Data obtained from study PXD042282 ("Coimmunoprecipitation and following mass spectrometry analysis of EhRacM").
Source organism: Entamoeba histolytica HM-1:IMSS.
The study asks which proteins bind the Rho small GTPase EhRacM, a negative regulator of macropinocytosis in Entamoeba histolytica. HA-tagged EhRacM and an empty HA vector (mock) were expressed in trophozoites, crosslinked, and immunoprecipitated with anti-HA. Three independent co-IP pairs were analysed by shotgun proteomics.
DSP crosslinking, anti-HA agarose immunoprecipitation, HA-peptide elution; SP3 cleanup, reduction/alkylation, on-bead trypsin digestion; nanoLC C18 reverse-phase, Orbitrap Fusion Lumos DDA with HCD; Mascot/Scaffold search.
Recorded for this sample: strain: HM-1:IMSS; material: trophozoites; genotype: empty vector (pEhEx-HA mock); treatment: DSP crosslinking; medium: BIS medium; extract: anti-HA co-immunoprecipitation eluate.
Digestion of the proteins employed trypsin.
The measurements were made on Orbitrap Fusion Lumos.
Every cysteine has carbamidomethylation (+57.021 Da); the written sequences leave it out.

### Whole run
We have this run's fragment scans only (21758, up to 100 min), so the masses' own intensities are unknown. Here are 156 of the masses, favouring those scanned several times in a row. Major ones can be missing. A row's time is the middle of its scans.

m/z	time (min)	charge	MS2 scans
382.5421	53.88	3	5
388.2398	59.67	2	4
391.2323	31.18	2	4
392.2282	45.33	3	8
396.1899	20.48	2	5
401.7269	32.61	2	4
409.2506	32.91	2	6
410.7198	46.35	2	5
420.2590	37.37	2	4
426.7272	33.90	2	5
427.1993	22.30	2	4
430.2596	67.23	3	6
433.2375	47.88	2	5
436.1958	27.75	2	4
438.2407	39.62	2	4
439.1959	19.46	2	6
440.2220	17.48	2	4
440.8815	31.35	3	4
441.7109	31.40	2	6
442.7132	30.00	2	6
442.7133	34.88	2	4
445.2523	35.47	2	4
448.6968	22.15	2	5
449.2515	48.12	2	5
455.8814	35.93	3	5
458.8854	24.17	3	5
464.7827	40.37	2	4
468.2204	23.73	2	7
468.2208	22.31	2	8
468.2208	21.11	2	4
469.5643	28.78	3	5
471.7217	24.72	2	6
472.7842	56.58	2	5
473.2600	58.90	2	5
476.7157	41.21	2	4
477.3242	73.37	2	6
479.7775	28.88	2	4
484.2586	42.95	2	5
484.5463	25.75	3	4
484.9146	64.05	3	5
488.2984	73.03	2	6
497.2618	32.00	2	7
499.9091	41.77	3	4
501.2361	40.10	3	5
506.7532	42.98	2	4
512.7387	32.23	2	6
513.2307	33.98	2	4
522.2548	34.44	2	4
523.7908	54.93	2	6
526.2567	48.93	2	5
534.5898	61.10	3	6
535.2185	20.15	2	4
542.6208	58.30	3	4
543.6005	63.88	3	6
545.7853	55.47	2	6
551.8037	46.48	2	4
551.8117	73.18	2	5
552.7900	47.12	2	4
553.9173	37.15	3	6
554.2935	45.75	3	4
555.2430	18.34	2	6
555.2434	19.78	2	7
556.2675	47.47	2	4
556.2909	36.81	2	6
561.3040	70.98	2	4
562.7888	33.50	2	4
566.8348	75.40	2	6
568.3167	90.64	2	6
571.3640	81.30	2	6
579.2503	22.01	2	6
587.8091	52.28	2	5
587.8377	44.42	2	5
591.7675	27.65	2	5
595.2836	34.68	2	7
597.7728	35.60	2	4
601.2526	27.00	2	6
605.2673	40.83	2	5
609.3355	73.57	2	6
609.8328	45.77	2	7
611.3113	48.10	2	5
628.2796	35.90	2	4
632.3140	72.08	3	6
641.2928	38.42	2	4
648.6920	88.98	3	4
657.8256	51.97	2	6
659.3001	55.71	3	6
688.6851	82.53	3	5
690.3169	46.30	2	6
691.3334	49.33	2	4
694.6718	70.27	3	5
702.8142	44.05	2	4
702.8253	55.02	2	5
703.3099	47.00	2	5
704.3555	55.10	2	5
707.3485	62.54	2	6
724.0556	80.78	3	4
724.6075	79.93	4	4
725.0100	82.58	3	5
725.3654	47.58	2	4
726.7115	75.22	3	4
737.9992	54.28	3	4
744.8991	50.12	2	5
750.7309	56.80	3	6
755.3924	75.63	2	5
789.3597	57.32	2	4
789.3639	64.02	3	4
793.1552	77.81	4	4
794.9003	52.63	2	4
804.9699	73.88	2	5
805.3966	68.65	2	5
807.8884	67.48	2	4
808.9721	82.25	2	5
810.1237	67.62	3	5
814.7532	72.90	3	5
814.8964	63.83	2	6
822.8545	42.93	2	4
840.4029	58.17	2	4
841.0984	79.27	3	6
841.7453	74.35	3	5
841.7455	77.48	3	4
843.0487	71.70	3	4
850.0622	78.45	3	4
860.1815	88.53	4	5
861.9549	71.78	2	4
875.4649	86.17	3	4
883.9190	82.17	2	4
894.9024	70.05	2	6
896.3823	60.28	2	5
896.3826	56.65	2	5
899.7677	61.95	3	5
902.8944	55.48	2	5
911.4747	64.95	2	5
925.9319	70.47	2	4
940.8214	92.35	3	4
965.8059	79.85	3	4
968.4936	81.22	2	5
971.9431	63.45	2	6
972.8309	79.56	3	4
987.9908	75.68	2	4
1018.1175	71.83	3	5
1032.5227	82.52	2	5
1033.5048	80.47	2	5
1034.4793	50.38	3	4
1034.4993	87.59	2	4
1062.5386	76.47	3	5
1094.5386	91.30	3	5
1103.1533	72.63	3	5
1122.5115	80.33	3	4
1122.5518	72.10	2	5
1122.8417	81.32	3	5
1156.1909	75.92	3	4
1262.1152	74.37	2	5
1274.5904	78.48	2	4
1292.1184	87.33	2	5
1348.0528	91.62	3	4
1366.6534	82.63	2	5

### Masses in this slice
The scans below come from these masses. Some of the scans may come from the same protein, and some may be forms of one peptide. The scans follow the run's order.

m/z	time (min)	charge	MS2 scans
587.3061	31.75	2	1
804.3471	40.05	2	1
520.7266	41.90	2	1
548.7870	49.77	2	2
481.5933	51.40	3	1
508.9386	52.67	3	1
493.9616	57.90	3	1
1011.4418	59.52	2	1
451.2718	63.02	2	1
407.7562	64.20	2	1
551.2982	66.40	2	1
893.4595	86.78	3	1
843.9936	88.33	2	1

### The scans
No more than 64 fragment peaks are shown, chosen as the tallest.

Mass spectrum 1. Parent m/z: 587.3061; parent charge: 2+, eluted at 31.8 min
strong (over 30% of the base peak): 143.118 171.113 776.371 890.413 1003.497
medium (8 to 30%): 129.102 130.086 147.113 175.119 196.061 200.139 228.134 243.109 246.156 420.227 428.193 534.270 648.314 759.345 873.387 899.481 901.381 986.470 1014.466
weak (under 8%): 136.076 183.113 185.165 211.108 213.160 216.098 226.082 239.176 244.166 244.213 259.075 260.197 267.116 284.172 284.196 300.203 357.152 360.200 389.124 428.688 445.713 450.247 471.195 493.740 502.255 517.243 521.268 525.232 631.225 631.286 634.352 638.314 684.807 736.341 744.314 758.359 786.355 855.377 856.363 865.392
Assigned peaks: 129.102 -> y1-H2O, 130.086 -> y1-NH3, 143.118 -> a2, 147.113 -> y1, 171.113 -> b2, 185.165 -> VI-CO internal, 200.139 -> IN-CO internal, 213.160 -> VI internal, 228.134 -> IN internal, 243.109 -> NQ internal, 260.197 -> y2, 284.196 -> b3, 357.152 -> NQN internal, 389.124 -> NNC internal, 420.227 -> y3, 445.713 -> y7 2+, 471.195 -> NQNN internal, 493.740 -> y8-NH3 2+, 502.255 -> y8 2+, 517.243 -> y4-NH3, 534.270 -> y4, 631.286 -> y5-NH3, 648.314 -> y5, 759.345 -> y6-NH3, 776.371 -> y6, 873.387 -> y7-NH3, 890.413 -> y7, 986.470 -> y8-NH3, 1003.497 -> y8
Assignment: AVINQNNCIK, confident, 99%

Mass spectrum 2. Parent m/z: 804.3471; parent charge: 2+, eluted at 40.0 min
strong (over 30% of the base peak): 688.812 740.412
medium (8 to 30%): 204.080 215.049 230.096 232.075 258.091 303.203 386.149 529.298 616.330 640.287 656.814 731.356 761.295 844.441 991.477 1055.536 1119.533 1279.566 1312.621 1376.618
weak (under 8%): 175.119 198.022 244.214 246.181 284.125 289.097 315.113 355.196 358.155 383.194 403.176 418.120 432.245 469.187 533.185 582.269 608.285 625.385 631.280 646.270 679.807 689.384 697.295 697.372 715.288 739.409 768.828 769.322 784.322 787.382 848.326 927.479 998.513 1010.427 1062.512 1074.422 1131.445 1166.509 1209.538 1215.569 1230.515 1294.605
Assigned peaks: 204.080 -> a2, 230.096 -> CP-CO internal, 232.075 -> b2, 246.181 -> y2, 258.091 -> CP internal, 284.125 -> PEG internal, 289.097 -> CGA internal, 303.203 -> y3, 315.113 -> PCG internal, 383.194 -> PEGV internal, 386.149 -> PCGA internal, 418.120 -> CPC internal, 432.245 -> y4, 529.298 -> y5, 533.185 -> PCGAM[Oxidation] internal, 608.285 -> y12-CH4SO 2+, 616.330 -> y6, 631.280 -> y12-H2O 2+, 640.287 -> y12 2+, 646.270 -> PCGAM[Oxidation]L internal, 656.814 -> y13-CH4SO 2+, 679.807 -> y13-H2O 2+, 688.812 -> y13 2+, 731.356 -> y7, 768.828 -> y14 2+, 844.441 -> y8, 927.479 -> y9-CH4SO, 991.477 -> y9, 998.513 -> y10-CH4SO, 1055.536 -> y11-CH4SO, 1062.512 -> y10, 1119.533 -> y11, 1215.569 -> y12-CH4SO, 1279.566 -> y12, 1312.621 -> y13-CH4SO, 1376.618 -> y13
Assignment: ACPCGAM[Oxidation]LDSPEGVK, confident, 99%

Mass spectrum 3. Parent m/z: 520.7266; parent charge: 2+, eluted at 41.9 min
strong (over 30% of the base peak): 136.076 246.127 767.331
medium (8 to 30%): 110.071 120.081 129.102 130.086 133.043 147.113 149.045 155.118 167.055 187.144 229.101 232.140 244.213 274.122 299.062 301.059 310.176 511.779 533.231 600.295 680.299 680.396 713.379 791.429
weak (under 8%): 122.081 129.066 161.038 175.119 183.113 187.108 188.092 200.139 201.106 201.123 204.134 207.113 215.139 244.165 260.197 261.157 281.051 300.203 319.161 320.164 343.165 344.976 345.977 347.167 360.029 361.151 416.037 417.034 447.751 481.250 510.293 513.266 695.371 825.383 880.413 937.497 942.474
Assigned peaks: 120.081 -> imm(F), 133.043 -> a1, 175.119 -> y1, 183.113 -> IS-H2O internal, 201.123 -> IS internal, 232.140 -> y2, 246.127 -> a2, 274.122 -> b2, 347.167 -> y3, 361.151 -> b3, 533.231 -> y5, 680.299 -> y6, 767.331 -> y7, 880.413 -> y8
Assignment: CISFGEDGR, confident, 99%

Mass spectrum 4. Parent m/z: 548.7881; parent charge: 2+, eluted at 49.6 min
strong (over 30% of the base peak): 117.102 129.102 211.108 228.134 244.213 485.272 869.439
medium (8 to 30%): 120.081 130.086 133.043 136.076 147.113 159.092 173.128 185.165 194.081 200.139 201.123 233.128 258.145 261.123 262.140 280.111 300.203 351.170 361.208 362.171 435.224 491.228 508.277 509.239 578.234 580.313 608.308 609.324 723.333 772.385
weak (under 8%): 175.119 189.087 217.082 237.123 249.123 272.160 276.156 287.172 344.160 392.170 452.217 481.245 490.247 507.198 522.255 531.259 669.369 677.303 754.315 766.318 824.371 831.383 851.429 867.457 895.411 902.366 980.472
Assigned peaks: 120.081 -> imm(F), 129.102 -> y1-H2O, 130.086 -> y1-NH3, 136.076 -> imm(Y), 147.113 -> y1, 200.139 -> a2, 211.108 -> b2-NH3, 228.134 -> b2, 233.128 -> PY-CO internal, 249.123 -> TF internal, 261.123 -> PY internal, 262.140 -> y2, 344.160 -> PYT-H2O internal, 361.208 -> y3, 362.171 -> PYT internal, 435.224 -> y7 2+, 490.247 -> y8-H2O 2+, 508.277 -> y4, 509.239 -> PYTF internal, 608.308 -> PYTFV internal, 609.324 -> y5, 723.333 -> PYTFVD internal, 772.385 -> y6, 851.429 -> y7-H2O, 869.439 -> y7, 980.472 -> y8-NH3
Assignment: VQPYTFVDK, confident, 99%

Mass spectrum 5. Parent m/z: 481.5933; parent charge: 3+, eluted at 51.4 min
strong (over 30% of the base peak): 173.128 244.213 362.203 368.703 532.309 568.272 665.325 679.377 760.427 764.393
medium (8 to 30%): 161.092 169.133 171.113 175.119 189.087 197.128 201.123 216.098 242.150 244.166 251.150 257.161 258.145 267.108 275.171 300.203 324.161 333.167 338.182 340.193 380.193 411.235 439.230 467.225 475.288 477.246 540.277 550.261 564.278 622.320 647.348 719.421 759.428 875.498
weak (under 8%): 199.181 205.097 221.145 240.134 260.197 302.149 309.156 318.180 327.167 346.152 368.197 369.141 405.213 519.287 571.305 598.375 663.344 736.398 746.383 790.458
Assigned peaks: 161.092 -> a2, 169.133 -> PV-CO internal, 171.113 -> GI internal, 173.128 -> SL-CO internal, 189.087 -> b2, 197.128 -> PV internal, 201.123 -> SL internal, 205.097 -> FG internal, 216.098 -> SQ internal, 251.150 -> LH internal, 257.161 -> y2-H2O, 258.145 -> y2-NH3, 267.108 -> HE internal, 275.171 -> y2, 318.180 -> FGI internal, 324.161 -> b6-H2O 2+, 333.167 -> b6 2+, 338.182 -> SLH internal, 340.193 -> y6 2+, 362.203 -> y3, 380.193 -> LHE internal, 405.213 -> FGIS internal, 411.235 -> a4, 439.230 -> b4, 467.225 -> SLHE internal, 475.288 -> y4, 477.246 -> LHEP internal, 532.309 -> y5, 540.277 -> a5, 550.261 -> b5-H2O, 568.272 -> b5, 571.305 -> y10 2+, 665.325 -> b6, 679.377 -> y6, 736.398 -> a7, 746.383 -> b7-H2O, 760.427 -> y7-H2O, 764.393 -> b7, 875.498 -> y8
Assignment: TSLHEPVFGISQK, confident, 99%

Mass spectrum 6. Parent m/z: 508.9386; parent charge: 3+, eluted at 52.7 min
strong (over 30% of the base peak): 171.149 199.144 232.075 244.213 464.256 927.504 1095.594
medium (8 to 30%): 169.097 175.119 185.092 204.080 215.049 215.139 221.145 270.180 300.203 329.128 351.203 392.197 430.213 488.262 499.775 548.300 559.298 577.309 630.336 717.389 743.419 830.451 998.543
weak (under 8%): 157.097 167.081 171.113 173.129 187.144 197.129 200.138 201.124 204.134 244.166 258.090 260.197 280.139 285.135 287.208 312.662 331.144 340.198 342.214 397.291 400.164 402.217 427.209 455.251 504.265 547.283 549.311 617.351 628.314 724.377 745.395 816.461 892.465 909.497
Assigned peaks: 157.097 -> PS-CO internal, 167.081 -> PS-H2O internal, 169.097 -> PA internal, 171.113 -> VA internal, 171.149 -> a2, 173.129 -> SI-CO internal, 185.092 -> PS internal, 199.144 -> b2, 201.124 -> SI internal, 204.080 -> AC-CO internal, 204.134 -> y2, 232.075 -> AC internal, 258.090 -> CP internal, 270.180 -> b3, 280.139 -> AAH internal, 285.135 -> HF internal, 329.128 -> ACP internal, 331.144 -> VAC internal, 351.203 -> y3, 400.164 -> ACPA internal, 402.217 -> a4, 427.209 -> AAHF internal, 430.213 -> b4, 455.251 -> y9-H2O 2+, 464.256 -> y9 2+, 488.262 -> y4, 499.775 -> y10 2+, 548.300 -> y11 2+, 559.298 -> y5, 577.309 -> PSIAAH internal, 628.314 -> y12 2+, 630.336 -> y6, 743.419 -> y7, 830.451 -> y8, 909.497 -> y9-H2O, 927.504 -> y9, 998.543 -> y10, 1095.594 -> y11
Assignment: VVACPAPSIAAHFGK, confident, 99%

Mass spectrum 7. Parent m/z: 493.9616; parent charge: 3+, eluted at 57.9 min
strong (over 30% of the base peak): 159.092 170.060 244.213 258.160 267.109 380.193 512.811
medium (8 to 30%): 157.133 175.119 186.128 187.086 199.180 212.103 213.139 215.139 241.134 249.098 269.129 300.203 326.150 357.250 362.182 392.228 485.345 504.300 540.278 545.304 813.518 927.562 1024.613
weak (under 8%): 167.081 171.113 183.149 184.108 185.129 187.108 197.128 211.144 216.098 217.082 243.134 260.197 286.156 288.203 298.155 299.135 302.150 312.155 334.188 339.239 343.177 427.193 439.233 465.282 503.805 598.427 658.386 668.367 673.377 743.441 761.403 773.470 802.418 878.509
Assigned peaks: 159.092 -> imm(W), 258.160 -> a2, 260.197 -> y2, 286.156 -> b2, 299.135 -> PNS internal, 339.239 -> y3-H2O, 343.177 -> b3, 357.250 -> y3, 427.193 -> PNSQ internal, 485.345 -> y4, 503.805 -> y9-H2O 2+, 504.300 -> y9-NH3 2+, 512.811 -> y9 2+, 540.278 -> PNSQI internal, 598.427 -> y5, 658.386 -> b12-H2O 2+, 813.518 -> y7, 927.562 -> y8, 1024.613 -> y9
Assignment: WVGLPNSQIKPIK, confident, 99%

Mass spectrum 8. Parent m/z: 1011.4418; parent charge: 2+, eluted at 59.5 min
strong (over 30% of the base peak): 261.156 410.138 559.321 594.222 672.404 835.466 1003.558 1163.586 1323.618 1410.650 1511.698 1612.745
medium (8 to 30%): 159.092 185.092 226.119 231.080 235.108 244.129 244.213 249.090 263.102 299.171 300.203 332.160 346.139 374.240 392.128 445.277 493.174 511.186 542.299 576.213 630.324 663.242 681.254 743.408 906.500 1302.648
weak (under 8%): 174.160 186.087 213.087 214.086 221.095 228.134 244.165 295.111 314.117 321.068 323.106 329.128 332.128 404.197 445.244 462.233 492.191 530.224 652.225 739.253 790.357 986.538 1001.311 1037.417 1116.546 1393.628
Assigned peaks: 186.087 -> NA internal, 221.095 -> M[Oxidation]T-CO internal, 228.134 -> IN internal, 231.080 -> M[Oxidation]T-H2O internal, 235.108 -> a2, 244.129 -> y2-NH3, 249.090 -> M[Oxidation]T internal, 261.156 -> y2, 263.102 -> b2, 295.111 -> FM[Oxidation] internal, 299.171 -> INA internal, 321.068 -> CC internal, 329.128 -> CPA internal, 332.160 -> PAY internal, 346.139 -> b3-CH4SO, 374.240 -> y3, 392.128 -> b3-H2O, 410.138 -> b3, 445.244 -> y8-NH3 2+, 445.277 -> y4, 462.233 -> AYIN internal, 492.191 -> CPAY internal, 493.174 -> b4-H2O, 511.186 -> b4, 559.321 -> y5, 594.222 -> b5-H2O, 630.324 -> PAYINA internal, 672.404 -> y6, 681.254 -> b6-H2O, 835.466 -> y7, 906.500 -> y8, 986.538 -> y9-NH3, 1001.311 -> b8-H2O, 1003.558 -> y9, 1163.586 -> y10, 1323.618 -> y11, 1393.628 -> y12-NH3, 1410.650 -> y12, 1511.698 -> y13, 1612.745 -> y14
Assignment: DFM[Oxidation]TTSCCPAYINAINK, confident, 99%

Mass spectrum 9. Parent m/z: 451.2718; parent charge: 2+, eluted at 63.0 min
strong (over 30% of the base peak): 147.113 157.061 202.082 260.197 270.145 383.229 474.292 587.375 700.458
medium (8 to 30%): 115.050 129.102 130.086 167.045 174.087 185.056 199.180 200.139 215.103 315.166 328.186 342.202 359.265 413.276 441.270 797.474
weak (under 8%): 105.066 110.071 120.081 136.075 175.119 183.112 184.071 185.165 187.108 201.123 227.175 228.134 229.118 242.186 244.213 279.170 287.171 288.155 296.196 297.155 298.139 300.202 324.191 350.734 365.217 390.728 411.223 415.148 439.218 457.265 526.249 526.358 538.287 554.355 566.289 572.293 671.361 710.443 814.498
Assigned peaks: 129.102 -> y1-H2O, 130.086 -> y1-NH3, 147.113 -> y1, 174.087 -> a2, 184.071 -> b2-H2O, 185.056 -> b2-NH3, 187.108 -> DV-CO internal, 199.180 -> LI-CO internal, 200.139 -> NL-CO internal, 201.123 -> ID-CO internal, 202.082 -> b2, 215.103 -> DV internal, 227.175 -> LI internal, 228.134 -> NL internal, 229.118 -> ID internal, 242.186 -> y2-H2O, 260.197 -> y2, 287.171 -> a3, 297.155 -> b3-H2O, 298.139 -> b3-NH3, 315.166 -> b3, 328.186 -> IDV internal, 342.202 -> LID internal, 350.734 -> y6 2+, 359.265 -> y3, 411.223 -> b4-NH3, 441.270 -> LIDV internal, 457.265 -> y4-NH3, 474.292 -> y4, 526.249 -> b5-NH3, 587.375 -> y5, 700.458 -> y6, 797.474 -> y7-NH3, 814.498 -> y7
Assignment: SNLIDVLK, confident, 99%

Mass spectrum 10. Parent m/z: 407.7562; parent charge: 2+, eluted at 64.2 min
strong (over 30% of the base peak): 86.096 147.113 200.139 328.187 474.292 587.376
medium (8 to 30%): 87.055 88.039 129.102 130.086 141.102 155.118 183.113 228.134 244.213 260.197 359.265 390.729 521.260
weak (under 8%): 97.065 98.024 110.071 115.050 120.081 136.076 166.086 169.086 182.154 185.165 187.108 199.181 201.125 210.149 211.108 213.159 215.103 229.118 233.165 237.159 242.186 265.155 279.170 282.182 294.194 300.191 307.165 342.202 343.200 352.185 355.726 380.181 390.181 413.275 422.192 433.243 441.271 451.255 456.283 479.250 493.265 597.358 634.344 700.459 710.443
Assigned peaks: 86.096 -> imm(L/I), 87.055 -> a1, 88.039 -> imm(D), 129.102 -> y1-H2O, 130.086 -> y1-NH3, 147.113 -> y1, 185.165 -> VI-CO internal, 187.108 -> DV-CO internal, 200.139 -> a2, 201.125 -> LD-CO internal, 211.108 -> b2-NH3, 213.159 -> VI internal, 215.103 -> DV internal, 228.134 -> b2, 229.118 -> LD internal, 242.186 -> y2-H2O, 260.197 -> y2, 294.194 -> y5 2+, 328.187 -> LDV internal, 342.202 -> ILD internal, 359.265 -> y3, 441.271 -> ILDV internal, 456.283 -> y4-H2O, 474.292 -> y4, 587.376 -> y5, 700.459 -> y6
Assignment: NILDVIK, tentative, 50%; else NLIDVLK, tentative, 50%
The sequence fits with Ile and with Leu.

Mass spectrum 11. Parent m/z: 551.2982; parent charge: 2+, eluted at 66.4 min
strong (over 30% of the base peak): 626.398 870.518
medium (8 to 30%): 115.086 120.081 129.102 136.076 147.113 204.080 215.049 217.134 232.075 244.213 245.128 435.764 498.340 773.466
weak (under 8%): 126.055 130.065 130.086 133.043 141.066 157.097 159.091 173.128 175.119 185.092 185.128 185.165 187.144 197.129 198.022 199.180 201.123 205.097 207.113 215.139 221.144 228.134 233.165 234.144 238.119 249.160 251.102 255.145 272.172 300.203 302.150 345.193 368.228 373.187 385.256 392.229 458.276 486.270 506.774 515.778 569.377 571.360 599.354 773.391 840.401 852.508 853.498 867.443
Assigned peaks: 120.081 -> imm(F), 133.043 -> imm(C(cam)), 175.119 -> y1, 185.128 -> AI internal, 204.080 -> a2, 205.097 -> FG internal, 217.134 -> PF-CO internal, 232.075 -> b2, 245.128 -> PF internal, 255.145 -> y2-NH3, 272.172 -> y2, 302.150 -> PFG internal, 368.228 -> y3-NH3, 373.187 -> PFGA internal, 385.256 -> y3, 435.764 -> y8 2+, 486.270 -> PFGAI internal, 498.340 -> y4, 515.778 -> y9 2+, 569.377 -> y5, 599.354 -> PFGAIL internal, 626.398 -> y6, 773.466 -> y7, 853.498 -> y8-NH3, 870.518 -> y8
Assignment: ACPFGAILPR, confident, 99%

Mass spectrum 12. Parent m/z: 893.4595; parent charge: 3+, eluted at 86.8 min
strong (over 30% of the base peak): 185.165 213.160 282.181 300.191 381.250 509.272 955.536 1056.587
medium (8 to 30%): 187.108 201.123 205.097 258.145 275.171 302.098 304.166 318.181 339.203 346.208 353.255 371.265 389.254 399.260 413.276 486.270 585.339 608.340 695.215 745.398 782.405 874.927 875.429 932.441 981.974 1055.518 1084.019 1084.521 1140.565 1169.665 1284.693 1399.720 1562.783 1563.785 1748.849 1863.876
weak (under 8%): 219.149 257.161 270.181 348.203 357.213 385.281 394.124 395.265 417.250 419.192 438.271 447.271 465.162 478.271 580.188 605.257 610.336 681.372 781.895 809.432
Assigned peaks: 185.165 -> a2, 187.108 -> SV internal, 201.123 -> LS internal, 205.097 -> GF internal, 213.160 -> b2, 257.161 -> y2-H2O, 258.145 -> y2-NH3, 270.181 -> VLG internal, 275.171 -> y2, 282.181 -> b3-H2O, 300.191 -> b3, 302.098 -> DGE internal, 304.166 -> GFV internal, 318.181 -> LGF internal, 346.208 -> y3, 348.203 -> PLH internal, 357.213 -> SVLG internal, 371.265 -> a4, 381.250 -> b4-H2O, 394.124 -> YDD internal, 399.260 -> b4, 413.276 -> LSVL internal, 417.250 -> VLGF internal, 419.192 -> GFVD internal, 447.271 -> PLHV internal, 465.162 -> DGEY internal, 478.271 -> y8 2+, 509.272 -> y4, 585.339 -> y10 2+, 608.340 -> y5, 610.336 -> PLHVY internal, 681.372 -> PLHVYA internal, 745.398 -> y6, 781.895 -> y13 2+, 874.927 -> y15 2+, 875.429 -> y15 2+ iso1, 932.441 -> y16 2+, 955.536 -> y8, 981.974 -> y17 2+, 1055.518 -> y18 2+, 1056.587 -> y9, 1084.019 -> y19 2+, 1084.521 -> y19 2+ iso1, 1140.565 -> y20 2+, 1169.665 -> y10, 1284.693 -> y11, 1399.720 -> y12, 1562.783 -> y13, 1563.785 -> y13 iso1, 1748.849 -> y15, 1863.876 -> y16
Assignment: VLSVLGFVDGEYDDITPLHVYAQK, confident, 99%

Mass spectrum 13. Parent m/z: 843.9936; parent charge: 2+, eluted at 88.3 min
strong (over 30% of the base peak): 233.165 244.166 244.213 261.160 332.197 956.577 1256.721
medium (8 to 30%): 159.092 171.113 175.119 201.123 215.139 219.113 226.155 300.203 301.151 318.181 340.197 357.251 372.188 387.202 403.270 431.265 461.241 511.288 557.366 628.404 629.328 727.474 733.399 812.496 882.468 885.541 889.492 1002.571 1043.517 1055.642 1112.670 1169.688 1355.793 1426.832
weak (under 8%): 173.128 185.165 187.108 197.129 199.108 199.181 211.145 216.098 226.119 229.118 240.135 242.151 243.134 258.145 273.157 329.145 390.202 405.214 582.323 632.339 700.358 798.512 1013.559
Assigned peaks: 171.113 -> AV internal, 173.128 -> SL-CO internal, 187.108 -> VS internal, 201.123 -> SL internal, 211.145 -> LP internal, 219.113 -> FA internal, 226.155 -> y2-H2O, 233.165 -> a2, 240.135 -> AVS-H2O internal, 242.151 -> AVA internal, 244.166 -> y2, 258.145 -> AVS internal, 261.160 -> b2, 301.151 -> VSGG internal, 318.181 -> FAV internal, 332.197 -> b3, 357.251 -> y3, 403.270 -> a4, 405.214 -> FAVS internal, 431.265 -> b4, 557.366 -> y5, 628.404 -> y6, 632.339 -> b7, 727.474 -> y7, 798.512 -> y8, 885.541 -> y9, 956.577 -> y10, 1055.642 -> y11, 1112.670 -> y12, 1169.688 -> y13, 1256.721 -> y14, 1355.793 -> y15, 1426.832 -> y16
Assignment: IFAVSGGVASAVASLLPK, confident, 99%

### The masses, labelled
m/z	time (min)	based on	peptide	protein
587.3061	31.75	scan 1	AVINQNNCIK	Fe-hydrogenase, putative (A0A8U0WQ60)
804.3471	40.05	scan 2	ACPCGAM[Oxidation]LDSPEGVK	Fe-hydrogenase, putative (A0A8U0WQ60)
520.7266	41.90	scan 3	CISFGEDGR	Fe-hydrogenase, putative (A0A8U0WQ60)
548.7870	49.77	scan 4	VQPYTFVDK	Fe-hydrogenase, putative (A0A8U0WQ60)
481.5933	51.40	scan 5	TSLHEPVFGISQK	Fe-hydrogenase, putative (A0A8U0WQ60)
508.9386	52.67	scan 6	VVACPAPSIAAHFGK	Fe-hydrogenase, putative (A0A8U0WQ60)
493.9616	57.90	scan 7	WVGLPNSQIKPIK	Fe-hydrogenase, putative (A0A8U0WQ60)
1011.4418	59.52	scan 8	DFM[Oxidation]TTSCCPAYINAINK	Fe-hydrogenase, putative (A0A8U0WQ60)
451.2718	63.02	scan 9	SNLIDVLK	Fe-hydrogenase, putative (A0A8U0WQ60)
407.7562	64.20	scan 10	NILDVIK (I or L uncertain)	Fe-hydrogenase, putative (A0A8U0WQ60)
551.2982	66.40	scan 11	ACPFGAILPR	Fe-hydrogenase, putative (A0A8U0WQ60)
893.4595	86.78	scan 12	VLSVLGFVDGEYDDITPLHVYAQK	Fe-hydrogenase, putative (A0A8U0WQ60)
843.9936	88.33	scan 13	IFAVSGGVASAVASLLPK	Fe-hydrogenase, putative (A0A8U0WQ60)

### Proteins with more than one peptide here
- Scans 1, 2, 3, 4, 5, 6, 7, 8, 9, 10, 11, 12 and 13: 13 peptides of Fe-hydrogenase, putative (EHI_005060, A0A8U0WQ60). These scans cover residues 63-86, 91-103, 135-153, 176-190, 206-223, 230-244, 290-306, 380-388, 395-412 and 489-501 of its 504 residues.